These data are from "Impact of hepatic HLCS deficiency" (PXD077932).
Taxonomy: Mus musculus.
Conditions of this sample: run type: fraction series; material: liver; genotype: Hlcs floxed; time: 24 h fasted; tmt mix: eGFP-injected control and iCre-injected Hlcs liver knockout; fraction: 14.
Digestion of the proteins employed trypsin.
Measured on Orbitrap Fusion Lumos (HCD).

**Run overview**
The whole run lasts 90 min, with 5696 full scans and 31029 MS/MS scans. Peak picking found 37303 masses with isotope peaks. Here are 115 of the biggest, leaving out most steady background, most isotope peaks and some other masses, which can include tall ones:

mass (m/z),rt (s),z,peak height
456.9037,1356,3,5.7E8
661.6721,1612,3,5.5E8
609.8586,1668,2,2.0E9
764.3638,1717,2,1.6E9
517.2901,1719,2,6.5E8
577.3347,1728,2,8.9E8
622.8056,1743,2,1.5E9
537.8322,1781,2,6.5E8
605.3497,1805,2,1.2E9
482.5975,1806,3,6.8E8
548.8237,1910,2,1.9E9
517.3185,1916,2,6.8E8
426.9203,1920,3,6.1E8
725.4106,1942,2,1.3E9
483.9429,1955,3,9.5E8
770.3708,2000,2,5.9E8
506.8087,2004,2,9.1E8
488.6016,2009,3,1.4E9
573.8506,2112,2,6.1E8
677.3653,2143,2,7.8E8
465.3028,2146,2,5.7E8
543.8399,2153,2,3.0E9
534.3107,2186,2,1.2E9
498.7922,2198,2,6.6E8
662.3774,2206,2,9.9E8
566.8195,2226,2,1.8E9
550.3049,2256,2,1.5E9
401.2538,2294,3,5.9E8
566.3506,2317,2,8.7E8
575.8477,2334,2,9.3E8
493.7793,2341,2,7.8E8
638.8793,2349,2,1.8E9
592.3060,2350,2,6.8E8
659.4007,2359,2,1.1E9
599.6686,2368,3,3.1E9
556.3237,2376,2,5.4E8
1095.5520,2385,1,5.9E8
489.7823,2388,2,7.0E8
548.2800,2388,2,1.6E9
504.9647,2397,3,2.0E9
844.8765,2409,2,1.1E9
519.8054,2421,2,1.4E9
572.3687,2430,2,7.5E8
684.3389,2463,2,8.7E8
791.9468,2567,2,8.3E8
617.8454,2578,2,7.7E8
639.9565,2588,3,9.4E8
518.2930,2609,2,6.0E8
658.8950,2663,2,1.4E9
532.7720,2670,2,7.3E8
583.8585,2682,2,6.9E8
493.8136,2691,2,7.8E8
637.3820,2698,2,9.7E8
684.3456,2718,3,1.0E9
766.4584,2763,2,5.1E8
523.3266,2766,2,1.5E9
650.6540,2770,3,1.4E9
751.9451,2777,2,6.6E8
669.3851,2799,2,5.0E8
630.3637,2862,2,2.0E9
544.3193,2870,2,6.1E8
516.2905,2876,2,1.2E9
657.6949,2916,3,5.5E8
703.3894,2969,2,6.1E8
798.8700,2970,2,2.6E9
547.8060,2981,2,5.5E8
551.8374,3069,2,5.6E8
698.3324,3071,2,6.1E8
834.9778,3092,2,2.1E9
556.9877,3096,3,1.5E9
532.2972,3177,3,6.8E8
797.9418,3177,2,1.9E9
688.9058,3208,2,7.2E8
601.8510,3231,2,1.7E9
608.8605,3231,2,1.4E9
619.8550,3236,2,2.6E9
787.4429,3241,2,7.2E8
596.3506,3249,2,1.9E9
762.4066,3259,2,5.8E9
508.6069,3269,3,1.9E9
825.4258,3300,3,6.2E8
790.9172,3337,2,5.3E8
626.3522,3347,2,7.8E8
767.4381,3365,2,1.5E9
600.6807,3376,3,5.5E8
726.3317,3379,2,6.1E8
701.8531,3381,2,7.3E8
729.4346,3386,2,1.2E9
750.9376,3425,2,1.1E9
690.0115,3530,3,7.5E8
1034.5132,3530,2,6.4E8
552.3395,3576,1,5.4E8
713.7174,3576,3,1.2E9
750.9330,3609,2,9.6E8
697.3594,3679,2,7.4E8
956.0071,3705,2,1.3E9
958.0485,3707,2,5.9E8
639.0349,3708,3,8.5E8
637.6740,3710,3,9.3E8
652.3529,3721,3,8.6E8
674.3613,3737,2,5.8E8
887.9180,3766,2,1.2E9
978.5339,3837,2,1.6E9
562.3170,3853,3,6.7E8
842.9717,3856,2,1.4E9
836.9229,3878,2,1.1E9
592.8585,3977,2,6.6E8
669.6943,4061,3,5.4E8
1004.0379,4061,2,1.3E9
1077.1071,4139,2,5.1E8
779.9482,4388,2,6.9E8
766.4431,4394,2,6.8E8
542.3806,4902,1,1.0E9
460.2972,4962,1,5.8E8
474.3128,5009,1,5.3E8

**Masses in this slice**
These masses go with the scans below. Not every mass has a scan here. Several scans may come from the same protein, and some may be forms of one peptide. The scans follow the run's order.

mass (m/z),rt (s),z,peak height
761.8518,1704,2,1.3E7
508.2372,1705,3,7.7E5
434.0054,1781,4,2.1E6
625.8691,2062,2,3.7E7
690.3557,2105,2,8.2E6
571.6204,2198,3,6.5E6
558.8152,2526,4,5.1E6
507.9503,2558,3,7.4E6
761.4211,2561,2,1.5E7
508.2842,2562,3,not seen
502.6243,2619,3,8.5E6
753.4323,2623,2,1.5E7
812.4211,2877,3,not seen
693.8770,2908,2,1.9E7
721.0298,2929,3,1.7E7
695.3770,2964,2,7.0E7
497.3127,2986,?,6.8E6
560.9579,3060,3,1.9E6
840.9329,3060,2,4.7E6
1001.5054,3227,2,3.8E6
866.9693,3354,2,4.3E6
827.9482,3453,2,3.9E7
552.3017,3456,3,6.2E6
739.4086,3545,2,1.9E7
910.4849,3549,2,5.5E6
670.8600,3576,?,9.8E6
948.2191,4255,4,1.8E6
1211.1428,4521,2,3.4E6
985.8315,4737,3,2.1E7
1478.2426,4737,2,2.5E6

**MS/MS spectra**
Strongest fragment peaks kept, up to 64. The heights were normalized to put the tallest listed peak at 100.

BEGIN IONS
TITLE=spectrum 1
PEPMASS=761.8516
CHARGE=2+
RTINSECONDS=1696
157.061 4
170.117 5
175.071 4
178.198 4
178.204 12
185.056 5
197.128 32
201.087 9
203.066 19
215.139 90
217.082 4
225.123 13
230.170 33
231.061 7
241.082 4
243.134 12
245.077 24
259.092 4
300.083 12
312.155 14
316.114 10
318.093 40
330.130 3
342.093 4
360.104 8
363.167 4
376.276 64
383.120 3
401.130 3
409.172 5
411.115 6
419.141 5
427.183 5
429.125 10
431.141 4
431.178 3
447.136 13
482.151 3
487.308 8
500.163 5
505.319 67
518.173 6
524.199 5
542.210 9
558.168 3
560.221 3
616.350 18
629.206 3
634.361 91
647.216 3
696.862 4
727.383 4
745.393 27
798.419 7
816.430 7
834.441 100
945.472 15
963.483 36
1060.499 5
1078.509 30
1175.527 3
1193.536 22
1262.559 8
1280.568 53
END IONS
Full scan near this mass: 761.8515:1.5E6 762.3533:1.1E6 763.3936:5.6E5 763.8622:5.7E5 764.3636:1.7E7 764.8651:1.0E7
Fragment annotation: 376.28 -> y1, 505.32 -> y2, 634.36 -> y3, 834.44 -> y5, 963.48 -> y6, 1078.51 -> y7, 1193.54 -> y8, 1280.57 -> y9, 243.13 -> b2, 560.22 -> b5, 487.31 -> y2-H2O, 616.35 -> y3-H2O, 745.39 -> y4-H2O, 816.43 -> y5-H2O, 945.47 -> y6-H2O, 1060.50 -> y7-H2O, 1175.53 -> y8-H2O, 1262.56 -> y9-H2O, 225.12 -> b2-H2O, 312.16 -> b3-H2O, 427.18 -> b4-H2O, 542.21 -> b5-H2O, 215.14 -> a2, 175.07 -> int SD-CO, 185.06 -> int SD-H2O, 201.09 -> int EA, 203.07 -> int SD, 217.08 -> int DE-CO, 231.06 -> int DD, 241.08 -> int EE-H2O, 245.08 -> int DE, 259.09 -> int EE, 300.08 -> int SDD-H2O, 316.11 -> int DEA, 318.09 -> int SDD, 330.13 -> int EAE, 342.09 -> int DDE-H2O, 360.10 -> int DDE, 431.14 -> int DDEA, 431.18 -> int ISDD, 447.14 -> int SDDE, 230.17 -> intact tag
Putative peptide: EISDDEAEEEK[+229.1629], 0.99
Protein: Heat shock protein HSP 90-beta (Hsp90ab1, P11499)

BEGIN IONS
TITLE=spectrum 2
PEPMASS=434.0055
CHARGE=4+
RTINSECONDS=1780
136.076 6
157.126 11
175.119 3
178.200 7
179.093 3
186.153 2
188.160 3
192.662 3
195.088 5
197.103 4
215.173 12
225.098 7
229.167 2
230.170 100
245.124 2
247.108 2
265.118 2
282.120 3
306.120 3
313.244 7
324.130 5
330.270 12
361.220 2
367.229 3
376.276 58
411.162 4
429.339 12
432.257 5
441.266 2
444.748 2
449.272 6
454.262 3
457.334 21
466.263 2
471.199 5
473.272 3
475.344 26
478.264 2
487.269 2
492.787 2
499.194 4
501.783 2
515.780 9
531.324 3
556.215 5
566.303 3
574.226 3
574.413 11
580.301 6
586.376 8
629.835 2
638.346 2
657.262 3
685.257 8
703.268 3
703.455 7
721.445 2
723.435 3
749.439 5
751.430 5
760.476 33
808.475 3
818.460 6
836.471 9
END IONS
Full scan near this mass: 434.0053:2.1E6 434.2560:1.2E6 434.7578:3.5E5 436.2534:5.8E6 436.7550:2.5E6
Fragment annotation: 376.28 -> y1, 475.34 -> y2, 574.41 -> y3, 703.46 -> y4, 760.48 -> y5, 449.27 -> y6(2+), 492.79 -> y7(2+), 457.33 -> b2, 586.38 -> b3, 749.44 -> b4, 836.47 -> b5, 487.27 -> b6(2+), 515.78 -> b7(2+), 580.30 -> b8(2+), 629.84 -> b9(2+), 818.46 -> b5-H2O, 478.26 -> b6-H2O(2+), 330.27 -> a1, 429.34 -> a2, 721.45 -> a4, 808.48 -> a5, 195.09 -> int HG, 197.10 -> int SH-CO, 225.10 -> int SH, 282.12 -> int SHG, 306.12 -> int HGE-H2O, 324.13 -> int HGE, 411.16 -> int SHGE, 136.08 -> Imm-Y, 230.17 -> intact tag
Putative peptide: K[+229.1629]VEYSHGEVVK[+229.1629], 0.80; alternatively [+229.1629]-KVEYSHGEVVK[+229.1629], 0.20
The doubt is over which residue is modified.
Protein: Complement factor H (Cfh, P06909)

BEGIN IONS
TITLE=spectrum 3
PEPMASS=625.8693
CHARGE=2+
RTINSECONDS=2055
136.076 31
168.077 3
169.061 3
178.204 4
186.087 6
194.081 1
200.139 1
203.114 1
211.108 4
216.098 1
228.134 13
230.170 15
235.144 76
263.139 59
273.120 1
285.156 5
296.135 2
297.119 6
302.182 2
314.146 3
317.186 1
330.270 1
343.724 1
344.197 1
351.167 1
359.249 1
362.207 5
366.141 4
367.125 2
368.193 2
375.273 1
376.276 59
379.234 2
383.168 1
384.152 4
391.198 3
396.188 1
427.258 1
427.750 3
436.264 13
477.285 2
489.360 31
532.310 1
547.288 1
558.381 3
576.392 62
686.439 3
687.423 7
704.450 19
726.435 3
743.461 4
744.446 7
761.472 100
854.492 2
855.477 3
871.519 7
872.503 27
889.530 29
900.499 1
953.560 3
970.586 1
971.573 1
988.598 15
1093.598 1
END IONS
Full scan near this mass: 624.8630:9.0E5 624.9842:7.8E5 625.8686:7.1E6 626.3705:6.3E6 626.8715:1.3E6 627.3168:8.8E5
Fragment annotation: 376.28 -> y1, 489.36 -> y2, 576.39 -> y3, 704.45 -> y4, 761.47 -> y5, 889.53 -> y6, 988.60 -> y7, 263.14 -> b2, 362.21 -> b3, 547.29 -> b5, 359.25 -> y1-NH3, 558.38 -> y3-H2O, 686.44 -> y4-H2O, 687.42 -> y4-NH3, 343.72 -> y4-H2O(2+), 743.46 -> y5-H2O, 744.45 -> y5-NH3, 871.52 -> y6-H2O, 872.50 -> y6-NH3, 436.26 -> y6-H2O(2+), 970.59 -> y7-H2O, 971.57 -> y7-NH3, 344.20 -> b3-H2O, 235.14 -> a2, 186.09 -> int QG, 200.14 -> int VQ-CO, 216.10 -> int QS, 228.13 -> int VQ, 273.12 -> int GQS, 285.16 -> int VQG, 314.15 -> int QGQ, 391.20 -> int YVQ, 136.08 -> Imm-Y, 230.17 -> intact tag
Putative peptide: VYVQGQSLK[+229.1629], 0.99
Protein: Complement factor H (Cfh, P06909)

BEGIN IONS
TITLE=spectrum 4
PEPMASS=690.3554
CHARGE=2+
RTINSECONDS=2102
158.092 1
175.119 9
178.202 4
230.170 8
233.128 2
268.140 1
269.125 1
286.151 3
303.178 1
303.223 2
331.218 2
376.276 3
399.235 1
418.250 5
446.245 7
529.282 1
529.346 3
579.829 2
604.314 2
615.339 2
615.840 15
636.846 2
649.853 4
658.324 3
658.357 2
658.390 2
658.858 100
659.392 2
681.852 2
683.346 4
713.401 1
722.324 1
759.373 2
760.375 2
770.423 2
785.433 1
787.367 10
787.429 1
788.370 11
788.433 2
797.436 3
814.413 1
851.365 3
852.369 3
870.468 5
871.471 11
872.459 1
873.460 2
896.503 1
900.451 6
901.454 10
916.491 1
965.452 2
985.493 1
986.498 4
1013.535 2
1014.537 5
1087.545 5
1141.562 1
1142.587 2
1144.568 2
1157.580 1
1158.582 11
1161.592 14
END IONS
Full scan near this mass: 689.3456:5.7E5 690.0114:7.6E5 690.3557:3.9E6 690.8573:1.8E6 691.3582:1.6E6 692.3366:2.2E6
Fragment annotation: 175.12 -> y1, 303.18 -> y2, 529.35 -> y4, 658.39 -> y5, 787.43 -> y6, 331.22 -> b1, 446.25 -> b2, 722.32 -> b4, 851.37 -> b5, 158.09 -> y1-NH3, 286.15 -> y2-NH3, 399.24 -> y3-NH3, 870.47 -> y7-CH4SO, 985.49 -> y8-CH4SO, 529.28 -> b3-CH4SO, 658.32 -> b4-CH4SO, 787.37 -> b5-CH4SO, 900.45 -> b6-CH4SO, 1013.54 -> b7-CH4SO, 303.22 -> a1, 418.25 -> a2, 658.36 -> precursor-CH4SO(2+), 230.17 -> intact tag
Putative peptide: [+229.1629]-TDM[+15.9949]EEIIQR, 0.90
Protein: Polyadenylate-binding protein-interacting protein 1 (Paip1, Q8VE62)

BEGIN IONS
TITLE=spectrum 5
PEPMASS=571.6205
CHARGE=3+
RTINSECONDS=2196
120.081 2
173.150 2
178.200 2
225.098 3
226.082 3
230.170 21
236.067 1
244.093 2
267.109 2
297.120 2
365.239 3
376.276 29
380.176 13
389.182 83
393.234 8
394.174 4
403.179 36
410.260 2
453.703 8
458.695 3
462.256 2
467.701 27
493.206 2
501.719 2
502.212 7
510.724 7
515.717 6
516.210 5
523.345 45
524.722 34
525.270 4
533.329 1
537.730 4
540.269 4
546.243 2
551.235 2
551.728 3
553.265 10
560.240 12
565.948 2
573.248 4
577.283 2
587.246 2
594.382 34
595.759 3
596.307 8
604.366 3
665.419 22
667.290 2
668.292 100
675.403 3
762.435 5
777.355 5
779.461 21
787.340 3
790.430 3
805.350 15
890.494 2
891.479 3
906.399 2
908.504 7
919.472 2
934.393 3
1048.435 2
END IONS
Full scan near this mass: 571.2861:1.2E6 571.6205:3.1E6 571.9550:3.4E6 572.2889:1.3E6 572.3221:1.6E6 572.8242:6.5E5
Fragment annotation: 376.28 -> y1, 523.35 -> y2, 594.38 -> y3, 665.42 -> y4, 779.46 -> y5, 908.50 -> y6, 393.23 -> b1, 553.27 -> b2, 668.29 -> b3, 805.35 -> b4, 403.18 -> b4(2+), 934.39 -> b5, 467.70 -> b5(2+), 1048.44 -> b6, 524.72 -> b6(2+), 560.24 -> b7(2+), 595.76 -> b8(2+), 762.44 -> y5-NH3, 890.49 -> y6-H2O, 891.48 -> y6-NH3, 787.34 -> b4-H2O, 394.17 -> b4-H2O(2+), 458.70 -> b5-H2O(2+), 515.72 -> b6-H2O(2+), 516.21 -> b6-NH3(2+), 551.24 -> b7-H2O(2+), 551.73 -> b7-NH3(2+), 587.25 -> b8-NH3(2+), 365.24 -> a1, 525.27 -> a2, 777.36 -> a4, 906.40 -> a5, 565.95 -> precursor-NH3(3+), 226.08 -> int EN-H2O, 244.09 -> int EN, 267.11 -> int HE, 120.08 -> Imm-F, 230.17 -> intact tag
Putative peptide: [+229.1629]-YC[+57.0215]DHENAAFK[+229.1629], 0.99
Protein: Torsin-1A-interacting protein 2 (Tor1aip2, Q8BYU6) (or a close relative)

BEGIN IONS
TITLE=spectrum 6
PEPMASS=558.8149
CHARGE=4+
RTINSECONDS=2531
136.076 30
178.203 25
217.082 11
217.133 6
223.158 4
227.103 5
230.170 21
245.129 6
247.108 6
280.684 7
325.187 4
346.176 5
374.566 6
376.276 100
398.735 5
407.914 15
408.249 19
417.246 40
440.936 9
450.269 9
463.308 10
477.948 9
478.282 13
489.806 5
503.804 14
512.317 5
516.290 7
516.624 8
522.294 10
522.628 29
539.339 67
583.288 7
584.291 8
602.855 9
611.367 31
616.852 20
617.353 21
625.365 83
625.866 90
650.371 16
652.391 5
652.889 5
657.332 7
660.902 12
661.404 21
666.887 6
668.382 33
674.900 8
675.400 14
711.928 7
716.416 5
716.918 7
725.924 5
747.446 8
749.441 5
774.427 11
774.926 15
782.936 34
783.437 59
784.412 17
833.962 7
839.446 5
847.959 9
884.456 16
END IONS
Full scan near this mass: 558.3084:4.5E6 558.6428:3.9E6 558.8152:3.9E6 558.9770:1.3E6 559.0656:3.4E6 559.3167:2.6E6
Fragment annotation: 376.28 -> y1, 539.34 -> y2, 668.38 -> y3, 884.46 -> y5, 512.32 -> b7(2+), 625.37 -> b9(2+), 417.25 -> b9(3+), 674.90 -> b10(2+), 450.27 -> b10(3+), 782.94 -> b12(2+), 522.29 -> b12(3+), 650.37 -> y3-H2O, 398.74 -> b5-NH3(2+), 503.80 -> b7-NH3(2+), 616.85 -> b9-NH3(2+), 716.42 -> b11-H2O(2+), 774.43 -> b12-NH3(2+), 217.08 -> int TD, 227.10 -> int PE, 136.08 -> Imm-Y, 230.17 -> intact tag, 617.35 -> b9-NH3(2+)+i, 625.87 -> b9(2+)+i, 675.40 -> b10(2+)+i, 716.92 -> b11-H2O(2+)+i, 774.93 -> b12-NH3(2+)+i, 783.44 -> b12(2+)+i
Putative peptide: [+229.1629]-RSPSRPLPEVTDEYK[+229.1629], 0.90
Protein: Lupus La protein homolog (Ssb, P32067)

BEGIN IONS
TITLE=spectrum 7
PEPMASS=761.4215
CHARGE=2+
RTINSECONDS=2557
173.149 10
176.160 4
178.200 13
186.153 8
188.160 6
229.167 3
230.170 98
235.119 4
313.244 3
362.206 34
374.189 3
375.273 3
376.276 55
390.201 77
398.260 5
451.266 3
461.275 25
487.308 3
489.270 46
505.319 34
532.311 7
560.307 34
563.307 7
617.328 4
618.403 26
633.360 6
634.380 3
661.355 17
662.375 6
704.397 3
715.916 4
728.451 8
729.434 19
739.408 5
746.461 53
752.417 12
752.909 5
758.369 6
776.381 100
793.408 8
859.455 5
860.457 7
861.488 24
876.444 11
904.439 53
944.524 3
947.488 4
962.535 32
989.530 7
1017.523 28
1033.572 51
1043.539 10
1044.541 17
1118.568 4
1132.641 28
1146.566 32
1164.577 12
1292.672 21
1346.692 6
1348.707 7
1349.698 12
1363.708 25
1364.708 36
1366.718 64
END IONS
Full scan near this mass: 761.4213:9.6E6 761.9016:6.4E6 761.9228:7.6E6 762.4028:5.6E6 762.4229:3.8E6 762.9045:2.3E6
Fragment annotation: 376.28 -> y1, 505.32 -> y2, 618.40 -> y3, 746.46 -> y4, 861.49 -> y5, 962.54 -> y6, 1033.57 -> y7, 1132.64 -> y8, 390.20 -> b1, 489.27 -> b2, 560.31 -> b3, 661.36 -> b4, 776.38 -> b5, 904.44 -> b6, 1017.52 -> b7, 1146.57 -> b8, 487.31 -> y2-H2O, 728.45 -> y4-H2O, 729.43 -> y4-NH3, 944.52 -> y6-H2O, 758.37 -> b5-H2O, 362.21 -> a1, 461.28 -> a2, 532.31 -> a3, 633.36 -> a4, 876.44 -> a6, 989.53 -> a7, 1118.57 -> a8, 752.42 -> precursor-H2O(2+), 752.91 -> precursor-NH3(2+), 230.17 -> intact tag
Putative peptide: [+229.1629]-C[+57.0215]VATDQLEK[+229.1629], 0.99
Protein: Complement factor H (Cfh, P06909)

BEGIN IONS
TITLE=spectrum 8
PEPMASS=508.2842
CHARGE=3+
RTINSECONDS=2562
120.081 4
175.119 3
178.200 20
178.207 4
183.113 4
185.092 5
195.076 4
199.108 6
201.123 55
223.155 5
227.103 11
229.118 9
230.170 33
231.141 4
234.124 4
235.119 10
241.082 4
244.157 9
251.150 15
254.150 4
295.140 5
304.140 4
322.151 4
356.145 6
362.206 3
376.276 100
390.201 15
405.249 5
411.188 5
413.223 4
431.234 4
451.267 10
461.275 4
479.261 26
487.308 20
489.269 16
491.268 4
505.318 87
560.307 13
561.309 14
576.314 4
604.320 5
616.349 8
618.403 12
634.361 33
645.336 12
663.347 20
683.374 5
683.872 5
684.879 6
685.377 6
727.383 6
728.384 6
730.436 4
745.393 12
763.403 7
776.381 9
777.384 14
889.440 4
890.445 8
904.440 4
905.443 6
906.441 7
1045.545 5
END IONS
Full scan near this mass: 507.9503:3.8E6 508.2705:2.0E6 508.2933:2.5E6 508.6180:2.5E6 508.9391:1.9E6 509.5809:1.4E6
Fragment annotation: 376.28 -> y1, 505.32 -> y2, 618.40 -> y3, 390.20 -> b1, 489.27 -> b2, 560.31 -> b3, 776.38 -> b5, 904.44 -> b6, 487.31 -> y2-H2O, 244.16 -> y2-H2O(2+), 362.21 -> a1, 461.28 -> a2, 230.17 -> intact tag, 561.31 -> b3+i, 777.38 -> b5+i, 905.44 -> b6+i, 906.44 -> b6+2i
Putative peptide: [+229.1629]-C[+57.0215]VATDQLEK[+229.1629] picked at isotope +1, 0.99
Protein: Complement factor H (Cfh, P06909)

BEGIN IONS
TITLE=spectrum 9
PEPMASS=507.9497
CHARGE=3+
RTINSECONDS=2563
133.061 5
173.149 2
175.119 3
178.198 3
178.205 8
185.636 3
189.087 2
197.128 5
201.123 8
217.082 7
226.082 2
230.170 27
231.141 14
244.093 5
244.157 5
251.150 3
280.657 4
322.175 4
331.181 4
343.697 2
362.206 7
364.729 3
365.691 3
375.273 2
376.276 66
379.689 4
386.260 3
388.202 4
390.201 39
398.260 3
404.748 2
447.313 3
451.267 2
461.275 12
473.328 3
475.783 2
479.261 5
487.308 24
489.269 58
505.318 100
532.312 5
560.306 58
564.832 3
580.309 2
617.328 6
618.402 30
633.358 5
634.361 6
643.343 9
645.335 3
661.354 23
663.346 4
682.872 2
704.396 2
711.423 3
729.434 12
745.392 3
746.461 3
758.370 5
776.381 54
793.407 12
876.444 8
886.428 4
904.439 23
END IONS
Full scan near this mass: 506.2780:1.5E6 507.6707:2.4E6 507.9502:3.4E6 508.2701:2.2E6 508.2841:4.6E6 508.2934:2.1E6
The same neutral mass as scan 7, at another charge and at about the same time. Shared peaks include that scan's b3, b4, b5, b6, y1, y2, y3 and y4.
Fragment annotation: 376.28 -> y1, 505.32 -> y2, 618.40 -> y3, 746.46 -> y4, 390.20 -> b1, 489.27 -> b2, 560.31 -> b3, 661.35 -> b4, 776.38 -> b5, 904.44 -> b6, 487.31 -> y2-H2O, 244.16 -> y2-H2O(2+), 729.43 -> y4-NH3, 364.73 -> y4-H2O(2+), 643.34 -> b4-H2O, 758.37 -> b5-H2O, 886.43 -> b6-H2O, 362.21 -> a1, 461.28 -> a2, 532.31 -> a3, 633.36 -> a4, 876.44 -> a6, 189.09 -> int TD-CO, 217.08 -> int TD, 244.09 -> int DQ, 230.17 -> intact tag
Putative peptide: [+229.1629]-C[+57.0215]VATDQLEK[+229.1629], 0.99
Protein: Complement factor H (Cfh, P06909)

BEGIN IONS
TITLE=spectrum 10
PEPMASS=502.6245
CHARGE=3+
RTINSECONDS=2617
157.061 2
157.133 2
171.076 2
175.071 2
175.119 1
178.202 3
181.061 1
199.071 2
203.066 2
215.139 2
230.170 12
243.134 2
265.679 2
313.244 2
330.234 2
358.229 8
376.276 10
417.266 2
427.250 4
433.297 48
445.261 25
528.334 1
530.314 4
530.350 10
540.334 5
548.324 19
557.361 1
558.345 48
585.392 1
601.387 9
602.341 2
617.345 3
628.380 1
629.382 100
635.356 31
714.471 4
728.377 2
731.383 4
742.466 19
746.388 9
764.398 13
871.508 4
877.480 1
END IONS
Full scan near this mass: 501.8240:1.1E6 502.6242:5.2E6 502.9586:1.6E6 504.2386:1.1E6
Fragment annotation: 376.28 -> y1, 433.30 -> y2, 548.32 -> y3, 635.36 -> y4, 764.40 -> y5, 877.48 -> y6, 358.23 -> b1, 445.26 -> b2, 558.35 -> b3, 629.38 -> b4, 742.47 -> b5, 871.51 -> b6, 530.31 -> y3-H2O, 617.35 -> y4-H2O, 746.39 -> y5-H2O, 427.25 -> b2-H2O, 540.33 -> b3-H2O, 330.23 -> a1, 417.27 -> a2, 530.35 -> a3, 601.39 -> a4, 714.47 -> a5, 175.07 -> int SD-CO, 203.07 -> int SD, 215.14 -> int IE-CO, 243.13 -> int IE, 230.17 -> intact tag
Putative peptide: [+229.1629]-QSLAIESDGK[+229.1629], 0.99
Protein: Phosphatidylcholine transfer protein (Pctp, P53808)

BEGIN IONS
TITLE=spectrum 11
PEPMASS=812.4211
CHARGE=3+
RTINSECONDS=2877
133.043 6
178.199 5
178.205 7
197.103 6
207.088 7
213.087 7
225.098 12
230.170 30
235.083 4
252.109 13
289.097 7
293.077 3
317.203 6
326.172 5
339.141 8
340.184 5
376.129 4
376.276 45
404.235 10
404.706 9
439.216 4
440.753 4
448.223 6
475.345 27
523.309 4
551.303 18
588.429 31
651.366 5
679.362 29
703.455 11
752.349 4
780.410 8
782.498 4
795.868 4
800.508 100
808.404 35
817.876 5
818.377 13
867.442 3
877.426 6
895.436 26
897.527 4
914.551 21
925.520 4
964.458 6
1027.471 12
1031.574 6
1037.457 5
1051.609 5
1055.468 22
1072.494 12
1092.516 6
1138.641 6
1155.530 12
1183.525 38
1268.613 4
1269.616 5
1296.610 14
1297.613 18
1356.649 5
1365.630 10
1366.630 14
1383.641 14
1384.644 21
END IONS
Fragment annotation: no assignments
Putative peptide: none found

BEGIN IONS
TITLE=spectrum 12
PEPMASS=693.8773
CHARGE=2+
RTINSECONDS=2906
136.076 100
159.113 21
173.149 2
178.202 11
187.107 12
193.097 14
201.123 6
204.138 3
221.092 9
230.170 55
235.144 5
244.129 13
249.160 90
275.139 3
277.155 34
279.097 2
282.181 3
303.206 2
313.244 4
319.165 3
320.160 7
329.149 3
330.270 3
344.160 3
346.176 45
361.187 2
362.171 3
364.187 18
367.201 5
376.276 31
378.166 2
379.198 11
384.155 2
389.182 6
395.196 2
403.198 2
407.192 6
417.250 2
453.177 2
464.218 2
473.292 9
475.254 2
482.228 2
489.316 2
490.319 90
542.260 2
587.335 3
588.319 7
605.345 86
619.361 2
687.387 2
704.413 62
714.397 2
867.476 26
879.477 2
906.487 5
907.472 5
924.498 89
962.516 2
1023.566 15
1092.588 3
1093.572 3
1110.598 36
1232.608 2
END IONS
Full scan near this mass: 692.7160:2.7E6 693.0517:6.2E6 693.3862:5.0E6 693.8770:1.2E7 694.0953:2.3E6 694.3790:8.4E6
Fragment annotation: 376.28 -> y1, 490.32 -> y2, 605.35 -> y3, 704.41 -> y4, 867.48 -> y5, 924.50 -> y6, 1023.57 -> y7, 1110.60 -> y8, 277.16 -> b2, 364.19 -> b3, 473.29 -> y2-NH3, 587.34 -> y3-H2O, 588.32 -> y3-NH3, 687.39 -> y4-NH3, 906.49 -> y6-H2O, 907.47 -> y6-NH3, 1092.59 -> y8-H2O, 1093.57 -> y8-NH3, 346.18 -> b3-H2O, 249.16 -> a2, 159.11 -> int SV-CO, 187.11 -> int SV, 193.10 -> int GY-CO, 201.12 -> int IS, 221.09 -> int GY, 244.13 -> int SVG, 320.16 -> int VGY, 378.17 -> int YVD, 407.19 -> int SVGY, 136.08 -> Imm-Y, 230.17 -> intact tag
Putative peptide: YISVGYVDNK[+229.1629], 0.99
Protein: H-2 class I histocompatibility antigen, D-B alpha chain (H2-D1, P01899) (or a close relative)

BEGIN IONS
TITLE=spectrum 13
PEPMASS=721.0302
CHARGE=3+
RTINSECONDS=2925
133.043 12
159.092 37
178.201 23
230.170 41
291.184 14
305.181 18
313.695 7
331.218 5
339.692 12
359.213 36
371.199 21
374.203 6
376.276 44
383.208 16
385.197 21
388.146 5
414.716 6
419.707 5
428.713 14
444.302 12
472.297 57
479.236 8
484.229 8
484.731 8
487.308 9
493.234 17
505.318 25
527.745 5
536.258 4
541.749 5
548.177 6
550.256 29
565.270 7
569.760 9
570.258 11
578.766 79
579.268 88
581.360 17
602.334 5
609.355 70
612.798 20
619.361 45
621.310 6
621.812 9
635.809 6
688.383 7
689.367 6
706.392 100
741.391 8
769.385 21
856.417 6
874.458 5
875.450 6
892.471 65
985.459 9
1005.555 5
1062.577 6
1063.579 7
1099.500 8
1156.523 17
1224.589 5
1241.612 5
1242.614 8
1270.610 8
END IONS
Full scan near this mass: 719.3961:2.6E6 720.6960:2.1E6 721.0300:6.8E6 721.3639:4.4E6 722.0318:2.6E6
Fragment annotation: 376.28 -> y1, 505.32 -> y2, 619.36 -> y3, 706.39 -> y4, 892.47 -> y5, 1005.56 -> y6, 1062.58 -> y7, 359.21 -> b1, 472.30 -> b2, 609.36 -> b3, 305.18 -> b3(2+), 769.39 -> b4, 385.20 -> b4(2+), 856.42 -> b5, 428.71 -> b5(2+), 985.46 -> b6, 493.23 -> b6(2+), 1099.50 -> b7, 550.26 -> b7(2+), 1156.52 -> b8, 578.77 -> b8(2+), 487.31 -> y2-H2O, 602.33 -> y3-NH3, 688.38 -> y4-H2O, 689.37 -> y4-NH3, 874.46 -> y5-H2O, 875.45 -> y5-NH3, 419.71 -> b5-H2O(2+), 484.23 -> b6-H2O(2+), 569.76 -> b8-H2O(2+), 570.26 -> b8-NH3(2+), 331.22 -> a1, 444.30 -> a2, 581.36 -> a3, 741.39 -> a4, 388.15 -> int SENG, 133.04 -> Imm-C(cam), 159.09 -> Imm-W, 230.17 -> intact tag, 484.73 -> b6-H2O(2+)+i, 579.27 -> b8(2+)+i, 1063.58 -> y7+i
Putative peptide: [+229.1629]-EIHC[+57.0215]SENGLWSNEK[+229.1629], 0.99
Protein: Complement factor H (Cfh, P06909)

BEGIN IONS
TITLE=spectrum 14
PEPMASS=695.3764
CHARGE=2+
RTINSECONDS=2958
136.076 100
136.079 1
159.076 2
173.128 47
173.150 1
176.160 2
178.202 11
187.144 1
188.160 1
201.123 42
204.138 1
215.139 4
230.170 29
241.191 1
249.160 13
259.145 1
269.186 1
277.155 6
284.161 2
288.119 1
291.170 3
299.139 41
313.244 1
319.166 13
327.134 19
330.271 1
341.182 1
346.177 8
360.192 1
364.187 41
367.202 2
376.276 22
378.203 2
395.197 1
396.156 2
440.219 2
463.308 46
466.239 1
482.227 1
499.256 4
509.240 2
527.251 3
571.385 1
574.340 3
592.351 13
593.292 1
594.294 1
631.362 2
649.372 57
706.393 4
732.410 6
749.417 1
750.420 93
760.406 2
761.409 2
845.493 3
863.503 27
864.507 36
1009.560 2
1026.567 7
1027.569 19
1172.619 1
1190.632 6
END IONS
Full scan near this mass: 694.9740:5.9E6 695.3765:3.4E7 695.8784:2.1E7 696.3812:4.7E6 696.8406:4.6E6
Fragment annotation: 376.28 -> y1, 463.31 -> y2, 592.35 -> y3, 649.37 -> y4, 750.42 -> y5, 863.50 -> y6, 1026.57 -> y7, 201.12 -> b2, 364.19 -> b3, 527.25 -> b4, 574.34 -> y3-H2O, 631.36 -> y4-H2O, 732.41 -> y5-H2O, 367.20 -> y5-NH3(2+), 845.49 -> y6-H2O, 346.18 -> b3-H2O, 509.24 -> b4-H2O, 173.13 -> a2, 499.26 -> a4, 159.08 -> int TG, 187.14 -> int IT-CO, 215.14 -> int IT, 249.16 -> int IY-CO, 277.16 -> int IY, 288.12 -> int TGE, 299.14 -> int YY-CO, 327.13 -> int YY, 360.19 -> int YIT-H2O, 378.20 -> int YIT, 440.22 -> int IYY, 136.08 -> Imm-Y, 230.17 -> intact tag
Putative peptide: SIYYITGESK[+229.1629], 0.99
Protein: Heat shock protein HSP 90-beta (Hsp90ab1, P11499)

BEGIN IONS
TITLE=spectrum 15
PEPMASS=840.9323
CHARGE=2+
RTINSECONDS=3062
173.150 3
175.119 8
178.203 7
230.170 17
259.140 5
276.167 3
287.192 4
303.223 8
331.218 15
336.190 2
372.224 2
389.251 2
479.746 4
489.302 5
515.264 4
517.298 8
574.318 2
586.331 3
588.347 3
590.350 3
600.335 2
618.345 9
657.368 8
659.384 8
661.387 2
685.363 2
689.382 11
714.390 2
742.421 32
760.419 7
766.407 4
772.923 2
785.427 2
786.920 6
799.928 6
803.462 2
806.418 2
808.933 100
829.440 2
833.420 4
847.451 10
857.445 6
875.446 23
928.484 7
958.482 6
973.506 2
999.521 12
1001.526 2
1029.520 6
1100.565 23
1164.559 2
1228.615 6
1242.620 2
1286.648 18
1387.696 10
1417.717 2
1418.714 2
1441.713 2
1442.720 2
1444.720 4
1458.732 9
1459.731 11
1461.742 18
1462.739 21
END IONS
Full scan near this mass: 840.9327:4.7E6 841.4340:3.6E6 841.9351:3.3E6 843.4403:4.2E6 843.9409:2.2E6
Fragment annotation: 175.12 -> y1, 276.17 -> y2, 389.25 -> y3, 588.35 -> y5, 659.38 -> y6, 806.42 -> y7, 331.22 -> b1, 517.30 -> b2, 618.35 -> b3, 689.38 -> b4, 760.42 -> b5, 875.45 -> b6, 1164.56 -> b9, 259.14 -> y2-NH3, 372.22 -> y3-NH3, 742.42 -> y7-CH4SO, 857.45 -> y8-CH4SO, 928.48 -> y9-CH4SO, 999.52 -> y10-CH4SO, 1100.57 -> y11-CH4SO, 1286.65 -> y12-CH4SO, 600.34 -> b3-H2O, 958.48 -> b7-CH4SO, 1029.52 -> b8-CH4SO, 1228.62 -> b10-CH4SO, 1387.70 -> b11-H2O, 303.22 -> a1, 489.30 -> a2, 590.35 -> a3, 661.39 -> a4, 847.45 -> a6, 808.93 -> precursor-CH4SO(2+), 230.17 -> intact tag
Putative peptide: [+229.1629]-TWTAADM[+15.9949]AAQITR, 0.99
Protein: H-2 class I histocompatibility antigen, D-B alpha chain (H2-D1, P01899) (or a close relative)

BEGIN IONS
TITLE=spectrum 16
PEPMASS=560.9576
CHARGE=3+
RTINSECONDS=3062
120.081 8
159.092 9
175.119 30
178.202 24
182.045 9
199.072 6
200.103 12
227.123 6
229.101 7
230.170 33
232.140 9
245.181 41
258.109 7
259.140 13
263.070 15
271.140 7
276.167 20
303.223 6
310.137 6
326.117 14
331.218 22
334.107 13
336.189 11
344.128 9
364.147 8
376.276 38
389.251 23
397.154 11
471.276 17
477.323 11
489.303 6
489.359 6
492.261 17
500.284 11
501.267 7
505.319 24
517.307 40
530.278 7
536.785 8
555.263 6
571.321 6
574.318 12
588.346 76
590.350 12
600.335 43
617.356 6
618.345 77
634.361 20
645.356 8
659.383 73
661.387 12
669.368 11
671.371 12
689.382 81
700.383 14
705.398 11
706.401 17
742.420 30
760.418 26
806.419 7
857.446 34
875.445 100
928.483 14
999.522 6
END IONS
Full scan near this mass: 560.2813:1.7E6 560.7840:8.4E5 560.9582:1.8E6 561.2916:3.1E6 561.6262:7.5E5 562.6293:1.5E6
The same neutral mass as scan 15, at another charge and at about the same time. Recurring here: that scan's b5, b6, y1, y2, y3, y5, y6 and y7.
Fragment annotation: 175.12 -> y1, 276.17 -> y2, 389.25 -> y3, 588.35 -> y5, 659.38 -> y6, 806.42 -> y7, 331.22 -> b1, 618.35 -> b3, 689.38 -> b4, 760.42 -> b5, 875.45 -> b6, 259.14 -> y2-NH3, 500.28 -> y4-NH3, 571.32 -> y5-NH3, 742.42 -> y7-CH4SO, 857.45 -> y8-CH4SO, 928.48 -> y9-CH4SO, 999.52 -> y10-CH4SO, 600.34 -> b3-H2O, 671.37 -> b4-H2O, 303.22 -> a1, 489.30 -> a2, 590.35 -> a3, 661.39 -> a4, 200.10 -> int AQ, 258.11 -> int AAD, 263.07 -> int DM[+15.9949], 271.14 -> int AAQ, 334.11 -> int ADM[+15.9949], 159.09 -> Imm-W, 230.17 -> intact tag
Putative peptide: [+229.1629]-TWTAADM[+15.9949]AAQITR, 0.99
Protein: H-2 class I histocompatibility antigen, D-B alpha chain (H2-D1, P01899) (or a close relative)

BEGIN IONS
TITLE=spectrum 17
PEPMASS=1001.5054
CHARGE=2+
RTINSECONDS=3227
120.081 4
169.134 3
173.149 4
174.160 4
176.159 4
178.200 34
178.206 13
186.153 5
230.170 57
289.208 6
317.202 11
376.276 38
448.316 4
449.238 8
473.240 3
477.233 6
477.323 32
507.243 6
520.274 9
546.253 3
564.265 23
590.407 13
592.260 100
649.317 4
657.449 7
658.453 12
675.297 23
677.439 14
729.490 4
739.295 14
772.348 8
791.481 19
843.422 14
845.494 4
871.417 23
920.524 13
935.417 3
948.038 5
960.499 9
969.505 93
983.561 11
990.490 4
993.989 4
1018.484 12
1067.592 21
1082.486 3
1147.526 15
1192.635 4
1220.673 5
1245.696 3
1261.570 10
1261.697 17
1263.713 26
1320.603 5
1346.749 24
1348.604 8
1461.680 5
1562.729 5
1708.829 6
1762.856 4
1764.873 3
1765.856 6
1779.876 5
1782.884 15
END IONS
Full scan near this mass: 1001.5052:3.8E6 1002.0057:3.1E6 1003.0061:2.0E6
Fragment annotation: 376.28 -> y1, 477.32 -> y2, 590.41 -> y3, 677.44 -> y4, 791.48 -> y5, 920.52 -> y6, 1067.59 -> y7, 1263.71 -> y9, 317.20 -> b1, 477.23 -> b2, 592.26 -> b3, 739.30 -> b4, 935.42 -> b6, 1082.49 -> b7, 1245.70 -> y9-H2O, 1346.75 -> y10-CH4SO, 675.30 -> b4-CH4SO, 772.35 -> b5-CH4SO, 871.42 -> b6-CH4SO, 1018.48 -> b7-CH4SO, 1147.53 -> b8-CH4SO, 1261.57 -> b9-CH4SO, 1348.60 -> b10-CH4SO, 1461.68 -> b11-CH4SO, 1562.73 -> b12-CH4SO, 289.21 -> a1, 449.24 -> a2, 564.27 -> a3, 969.51 -> precursor-CH4SO(2+), 473.24 -> int PVFE, 120.08 -> Imm-F, 230.17 -> intact tag
Putative peptide: [+229.1629]-SC[+57.0215]DM[+15.9949]PVFENSITK[+229.1629], 0.99
Protein: Complement factor H (Cfh, P06909)

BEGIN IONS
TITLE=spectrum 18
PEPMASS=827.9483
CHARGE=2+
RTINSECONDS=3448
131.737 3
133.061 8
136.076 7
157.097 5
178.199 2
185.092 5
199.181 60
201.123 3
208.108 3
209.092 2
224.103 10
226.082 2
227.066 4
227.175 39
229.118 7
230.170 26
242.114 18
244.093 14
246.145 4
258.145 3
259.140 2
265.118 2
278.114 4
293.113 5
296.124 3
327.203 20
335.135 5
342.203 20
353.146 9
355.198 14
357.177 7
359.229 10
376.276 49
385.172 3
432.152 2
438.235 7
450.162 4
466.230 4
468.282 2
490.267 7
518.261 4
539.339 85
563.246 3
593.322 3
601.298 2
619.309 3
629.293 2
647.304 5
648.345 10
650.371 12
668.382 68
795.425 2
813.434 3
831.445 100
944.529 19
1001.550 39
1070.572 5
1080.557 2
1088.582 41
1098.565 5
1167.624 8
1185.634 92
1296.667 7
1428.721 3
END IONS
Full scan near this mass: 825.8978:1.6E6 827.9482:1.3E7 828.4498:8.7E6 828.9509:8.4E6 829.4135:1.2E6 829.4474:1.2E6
Fragment annotation: 376.28 -> y1, 539.34 -> y2, 668.38 -> y3, 831.45 -> y4, 944.53 -> y5, 1001.55 -> y6, 1088.58 -> y7, 1185.63 -> y8, 593.32 -> y8(2+), 1428.72 -> y10, 227.18 -> b2, 342.20 -> b3, 650.37 -> y3-H2O, 813.43 -> y4-H2O, 1070.57 -> y7-H2O, 1167.62 -> y8-H2O, 1296.67 -> y9-NH3, 648.35 -> y9-H2O(2+), 199.18 -> a2, 157.10 -> int PS-CO, 185.09 -> int PS, 201.12 -> int LD-CO, 224.10 -> int PSG-H2O, 229.12 -> int LD, 242.11 -> int PSG, 244.09 -> int DQ, 258.15 -> int SGL, 265.12 -> int YE-CO, 293.11 -> int YE, 355.20 -> int PSGL, 357.18 -> int LDQ, 518.26 -> int PSGLY, 647.30 -> int PSGLYE, 136.08 -> Imm-Y, 230.17 -> intact tag
Putative peptide: LLDQPSGLYEYK[+229.1629], 0.99
Protein: Phosphatidylcholine transfer protein (Pctp, P53808)

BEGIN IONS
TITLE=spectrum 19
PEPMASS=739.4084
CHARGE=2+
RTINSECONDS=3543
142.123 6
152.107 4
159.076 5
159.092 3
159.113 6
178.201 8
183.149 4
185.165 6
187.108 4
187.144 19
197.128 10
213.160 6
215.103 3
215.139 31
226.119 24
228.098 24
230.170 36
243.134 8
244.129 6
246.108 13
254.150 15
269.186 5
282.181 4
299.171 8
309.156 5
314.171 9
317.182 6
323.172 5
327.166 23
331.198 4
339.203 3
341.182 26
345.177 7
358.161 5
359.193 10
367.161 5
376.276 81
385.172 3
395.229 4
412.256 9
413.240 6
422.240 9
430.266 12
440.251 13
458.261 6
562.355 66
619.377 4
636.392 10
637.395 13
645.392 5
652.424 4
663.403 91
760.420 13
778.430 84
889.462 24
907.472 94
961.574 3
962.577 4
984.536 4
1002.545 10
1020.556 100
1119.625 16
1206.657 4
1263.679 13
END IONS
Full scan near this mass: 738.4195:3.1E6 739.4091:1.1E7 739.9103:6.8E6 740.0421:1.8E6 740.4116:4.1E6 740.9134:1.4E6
Fragment annotation: 376.28 -> y1, 562.36 -> y2, 663.40 -> y3, 778.43 -> y4, 907.47 -> y5, 1020.56 -> y6, 1119.63 -> y7, 1206.66 -> y8, 1263.68 -> y9, 215.14 -> b2, 359.19 -> b4, 458.26 -> b5, 645.39 -> y3-H2O, 760.42 -> y4-H2O, 889.46 -> y5-H2O, 1002.55 -> y6-H2O, 197.13 -> b2-H2O, 254.15 -> b3-H2O, 341.18 -> b4-H2O, 440.25 -> b5-H2O, 187.14 -> a2, 331.20 -> a4, 430.27 -> a5, 159.08 -> int TG, 159.11 -> int SV-CO, 185.17 -> int VL-CO, 187.11 -> int SV, 213.16 -> int VL, 226.12 -> int GSV-H2O, 228.10 -> int TGS-H2O, 243.13 -> int LE, 244.13 -> int GSV, 246.11 -> int TGS, 345.18 -> int TGSV, 358.16 -> int LED, 159.09 -> Imm-W, 230.17 -> intact tag
Putative peptide: LTGSVLEDTWK[+229.1629], 0.99
Protein: Polyadenylate-binding protein-interacting protein 1 (Paip1, Q8VE62)

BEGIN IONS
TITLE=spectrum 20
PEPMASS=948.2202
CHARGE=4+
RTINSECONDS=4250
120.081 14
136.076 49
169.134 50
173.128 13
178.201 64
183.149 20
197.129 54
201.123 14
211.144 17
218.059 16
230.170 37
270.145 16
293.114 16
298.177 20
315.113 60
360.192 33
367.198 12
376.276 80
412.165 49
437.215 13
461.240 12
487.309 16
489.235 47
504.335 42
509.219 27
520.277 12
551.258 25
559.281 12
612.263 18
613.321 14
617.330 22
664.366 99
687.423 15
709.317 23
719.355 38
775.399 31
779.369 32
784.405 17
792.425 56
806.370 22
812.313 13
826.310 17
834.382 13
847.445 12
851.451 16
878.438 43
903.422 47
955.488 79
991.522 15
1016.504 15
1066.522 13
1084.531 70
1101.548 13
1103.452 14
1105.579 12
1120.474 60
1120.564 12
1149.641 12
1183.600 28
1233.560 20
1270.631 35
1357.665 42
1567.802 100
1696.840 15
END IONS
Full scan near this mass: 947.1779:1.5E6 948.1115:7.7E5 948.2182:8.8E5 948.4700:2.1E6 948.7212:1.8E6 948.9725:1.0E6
Fragment annotation: 376.28 -> y1, 504.34 -> y2, 664.37 -> y3, 792.43 -> y4, 955.49 -> y5, 1084.53 -> y6, 1183.60 -> y7, 1270.63 -> y8, 1357.67 -> y9, 1567.80 -> y11, 784.41 -> y11(2+), 1696.84 -> y12, 218.06 -> b2, 315.11 -> b3, 412.17 -> b4, 509.22 -> b5, 719.36 -> b7, 834.38 -> b8, 1120.47 -> b11, 1233.56 -> b12, 487.31 -> y2-NH3, 775.40 -> y4-NH3, 1066.52 -> y6-H2O, 1103.45 -> b11-NH3, 169.13 -> int PV-CO, 173.13 -> int SL-CO, 183.15 -> int PI-CO, 197.13 -> int PV, 201.12 -> int SL, 211.14 -> int PI, 293.11 -> int YE, 298.18 -> int SLP, 360.19 -> int PVY, 489.24 -> int PVYE, 520.28 -> int PPPID, 612.26 -> int PIDNGD, 613.32 -> int PLSSVE, 617.33 -> int PPPPID, 136.08 -> Imm-Y, 230.17 -> intact tag
Putative peptide: C[+57.0215]GPPPPIDNGDITSLSLPVYEPLSSVEYQC[+57.0215]QK[+229.1629], 0.99
Protein: Complement factor H (Cfh, P06909)

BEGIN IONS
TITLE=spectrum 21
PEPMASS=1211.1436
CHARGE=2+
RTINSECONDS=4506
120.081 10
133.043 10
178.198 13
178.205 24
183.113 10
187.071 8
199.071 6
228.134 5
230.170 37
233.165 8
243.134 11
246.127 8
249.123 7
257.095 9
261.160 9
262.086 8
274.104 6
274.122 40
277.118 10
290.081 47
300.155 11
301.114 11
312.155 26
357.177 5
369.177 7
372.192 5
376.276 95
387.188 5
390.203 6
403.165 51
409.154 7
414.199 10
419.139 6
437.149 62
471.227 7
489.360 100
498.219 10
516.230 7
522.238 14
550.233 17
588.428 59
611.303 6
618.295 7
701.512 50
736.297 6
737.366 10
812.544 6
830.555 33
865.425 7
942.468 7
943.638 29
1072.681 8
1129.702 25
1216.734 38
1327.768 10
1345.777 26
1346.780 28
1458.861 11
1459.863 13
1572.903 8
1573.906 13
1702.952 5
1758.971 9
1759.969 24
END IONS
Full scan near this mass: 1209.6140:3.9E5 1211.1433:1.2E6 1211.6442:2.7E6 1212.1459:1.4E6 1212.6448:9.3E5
Fragment annotation: no assignments
Putative peptide: no peptide assigned

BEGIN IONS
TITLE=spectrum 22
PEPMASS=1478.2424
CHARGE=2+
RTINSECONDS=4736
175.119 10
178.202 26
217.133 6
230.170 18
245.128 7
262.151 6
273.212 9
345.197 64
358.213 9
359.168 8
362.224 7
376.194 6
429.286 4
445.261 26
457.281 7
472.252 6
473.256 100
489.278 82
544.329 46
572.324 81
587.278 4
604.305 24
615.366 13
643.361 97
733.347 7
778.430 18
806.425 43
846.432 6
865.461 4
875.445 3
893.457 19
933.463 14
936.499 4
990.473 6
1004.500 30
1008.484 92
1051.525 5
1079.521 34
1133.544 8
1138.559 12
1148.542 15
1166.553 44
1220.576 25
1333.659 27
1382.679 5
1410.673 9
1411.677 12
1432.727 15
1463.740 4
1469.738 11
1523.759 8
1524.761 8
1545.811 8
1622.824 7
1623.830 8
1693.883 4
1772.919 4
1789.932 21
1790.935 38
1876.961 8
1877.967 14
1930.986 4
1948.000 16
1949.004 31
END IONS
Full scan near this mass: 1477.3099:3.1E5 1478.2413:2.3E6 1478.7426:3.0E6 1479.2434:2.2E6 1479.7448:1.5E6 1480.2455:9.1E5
Fragment annotation: 175.12 -> y1, 262.15 -> y2, 376.19 -> y3, 489.28 -> y4, 604.31 -> y5, 733.35 -> y6, 846.43 -> y7, 933.46 -> y8, 1004.50 -> y9, 1133.54 -> y10, 1220.58 -> y11, 1333.66 -> y12, 1432.73 -> y13, 1545.81 -> y14, 1789.93 -> y16, 1876.96 -> y17, 1948.00 -> y18, 345.20 -> b1, 473.26 -> b2, 572.32 -> b3, 643.36 -> b4, 806.43 -> b5, 893.46 -> b6, 1008.48 -> b7, 1079.52 -> b8, 1166.55 -> b9, 1410.67 -> b11, 1523.76 -> b12, 1622.82 -> b13, 245.13 -> y2-NH3, 359.17 -> y3-NH3, 472.25 -> y4-NH3, 587.28 -> y5-NH3, 1772.92 -> y16-NH3, 1930.99 -> y18-NH3, 875.45 -> b6-H2O, 990.47 -> b7-H2O, 1148.54 -> b9-H2O, 445.26 -> a2, 544.33 -> a3, 615.37 -> a4, 778.43 -> a5, 865.46 -> a6, 1051.53 -> a8, 1138.56 -> a9, 1382.68 -> a11, 1469.74 -> precursor-NH3(2+), 358.21 -> int PFL, 457.28 -> int PFLV, 230.17 -> intact tag, 1411.68 -> b11+i, 1524.76 -> b12+i, 1623.83 -> b13+i, 1790.94 -> y16+i, 1877.97 -> y17+i, 1949.00 -> y18+i
Putative peptide: [+229.1629]-DQVAYSDASPFLVLSEASLEDLNSR, 0.99
Protein: Mitochondrial amidoxime-reducing component 1 (Mtarc1, Q9CW42)

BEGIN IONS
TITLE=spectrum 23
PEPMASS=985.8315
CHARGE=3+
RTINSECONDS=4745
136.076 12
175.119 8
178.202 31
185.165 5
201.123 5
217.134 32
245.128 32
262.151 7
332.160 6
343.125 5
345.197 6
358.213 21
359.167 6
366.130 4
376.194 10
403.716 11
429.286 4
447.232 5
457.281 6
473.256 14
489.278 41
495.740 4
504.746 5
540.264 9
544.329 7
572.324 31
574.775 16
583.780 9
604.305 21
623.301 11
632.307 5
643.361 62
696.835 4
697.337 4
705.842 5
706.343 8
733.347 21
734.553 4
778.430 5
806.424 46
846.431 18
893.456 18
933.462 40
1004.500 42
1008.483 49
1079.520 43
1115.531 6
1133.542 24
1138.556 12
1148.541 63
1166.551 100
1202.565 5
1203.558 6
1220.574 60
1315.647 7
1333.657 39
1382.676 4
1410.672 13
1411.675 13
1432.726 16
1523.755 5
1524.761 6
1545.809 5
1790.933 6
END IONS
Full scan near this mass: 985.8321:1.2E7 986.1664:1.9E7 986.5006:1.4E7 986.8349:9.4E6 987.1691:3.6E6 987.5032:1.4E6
Same neutral mass as scan 22, at another charge and at about the same time. The peaks in common include that scan's y7, y8, y9, y10, y11, y12, y13 and y14.
Fragment annotation: 175.12 -> y1, 262.15 -> y2, 376.19 -> y3, 489.28 -> y4, 604.31 -> y5, 733.35 -> y6, 846.43 -> y7, 933.46 -> y8, 1004.50 -> y9, 1133.54 -> y10, 1220.57 -> y11, 1333.66 -> y12, 1432.73 -> y13, 1545.81 -> y14, 345.20 -> b1, 473.26 -> b2, 572.32 -> b3, 643.36 -> b4, 806.42 -> b5, 893.46 -> b6, 1008.48 -> b7, 1079.52 -> b8, 1166.55 -> b9, 1410.67 -> b11, 1523.76 -> b12, 359.17 -> y3-NH3, 1115.53 -> y10-H2O, 1202.57 -> y11-H2O, 1203.56 -> y11-NH3, 1315.65 -> y12-H2O, 1148.54 -> b9-H2O, 544.33 -> a3, 778.43 -> a5, 1138.56 -> a9, 1382.68 -> a11, 201.12 -> int LS, 217.13 -> int PF-CO, 245.13 -> int PF, 332.16 -> int SPF, 358.21 -> int PFL, 366.13 -> int YSD, 457.28 -> int PFLV, 136.08 -> Imm-Y, 1411.68 -> b11+i, 1524.76 -> b12+i
Putative peptide: [+229.1629]-DQVAYSDASPFLVLSEASLEDLNSR, 0.99
Protein: Mitochondrial amidoxime-reducing component 1 (Mtarc1, Q9CW42)

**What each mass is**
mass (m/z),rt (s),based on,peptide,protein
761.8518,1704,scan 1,EISDDEAEEEK[+229.1629],Hsp90ab1
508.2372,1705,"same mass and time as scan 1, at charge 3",EISDDEAEEEK[+229.1629],Hsp90ab1
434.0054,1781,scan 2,K[+229.1629]VEYSHGEVVK[+229.1629] (site uncertain),Cfh
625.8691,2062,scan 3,VYVQGQSLK[+229.1629],Cfh
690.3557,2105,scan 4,[+229.1629]-TDM[+15.9949]EEIIQR,Paip1
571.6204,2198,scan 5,[+229.1629]-YC[+57.0215]DHENAAFK[+229.1629],Tor1aip2 (or a close relative)
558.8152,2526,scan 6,[+229.1629]-RSPSRPLPEVTDEYK[+229.1629],Ssb
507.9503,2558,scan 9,[+229.1629]-C[+57.0215]VATDQLEK[+229.1629],Cfh
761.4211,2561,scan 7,[+229.1629]-C[+57.0215]VATDQLEK[+229.1629],Cfh
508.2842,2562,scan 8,[+229.1629]-C[+57.0215]VATDQLEK[+229.1629] picked at isotope +1,Cfh
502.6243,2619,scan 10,[+229.1629]-QSLAIESDGK[+229.1629],Pctp
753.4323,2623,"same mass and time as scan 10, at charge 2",[+229.1629]-QSLAIESDGK[+229.1629],Pctp
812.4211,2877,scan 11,unknown,-
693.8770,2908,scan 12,YISVGYVDNK[+229.1629],H2-D1 (or a close relative)
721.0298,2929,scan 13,[+229.1629]-EIHC[+57.0215]SENGLWSNEK[+229.1629],Cfh
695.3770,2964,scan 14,SIYYITGESK[+229.1629],Hsp90ab1
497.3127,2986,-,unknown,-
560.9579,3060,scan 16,[+229.1629]-TWTAADM[+15.9949]AAQITR,H2-D1 (or a close relative)
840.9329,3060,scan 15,[+229.1629]-TWTAADM[+15.9949]AAQITR,H2-D1 (or a close relative)
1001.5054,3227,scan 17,[+229.1629]-SC[+57.0215]DM[+15.9949]PVFENSITK[+229.1629],Cfh
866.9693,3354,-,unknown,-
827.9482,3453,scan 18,LLDQPSGLYEYK[+229.1629],Pctp
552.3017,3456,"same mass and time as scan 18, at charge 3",LLDQPSGLYEYK[+229.1629],Pctp
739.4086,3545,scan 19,LTGSVLEDTWK[+229.1629],Paip1
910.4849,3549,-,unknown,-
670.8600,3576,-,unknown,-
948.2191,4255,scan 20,C[+57.0215]GPPPPIDNGDITSLSLPVYEPLSSVEYQC[+57.0215]QK[+229.1629],Cfh
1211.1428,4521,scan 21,unknown,-
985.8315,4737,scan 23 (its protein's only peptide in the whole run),[+229.1629]-DQVAYSDASPFLVLSEASLEDLNSR,Mtarc1 (rests on one peptide)
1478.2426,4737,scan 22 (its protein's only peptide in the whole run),[+229.1629]-DQVAYSDASPFLVLSEASLEDLNSR,Mtarc1 (rests on one peptide)

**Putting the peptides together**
- Scans 1 and 14: 2 peptides of Heat shock protein HSP 90-beta (Hsp90ab1, P11499). These scans cover residues 224-234 and 482-491 of its 724 residues.
- Scans 2, 3, 7, 8, 9, 13, 17 and 20: 6 peptides of Complement factor H (Cfh, P06909). These scans cover residues 189-202, 405-413, 508-520, 645-655, 743-751 and 1114-1145 of its 1234 residues.
- Scans 4 and 19: 2 peptides of Polyadenylate-binding protein-interacting protein 1 (Paip1, Q8VE62). These scans cover residues 246-256 and 261-269 of its 400 residues.
- Scans 10 and 18: 2 peptides of Phosphatidylcholine transfer protein (Pctp, P53808). These scans cover residues 44-55 and 157-166 of its 214 residues.
- Scans 12, 15 and 16: 2 peptides of H-2 class I histocompatibility antigen, D-B alpha chain (H2-D1, P01899). These scans cover residues 46-55 and 156-168 of its 362 residues. Each could also come from a close relative.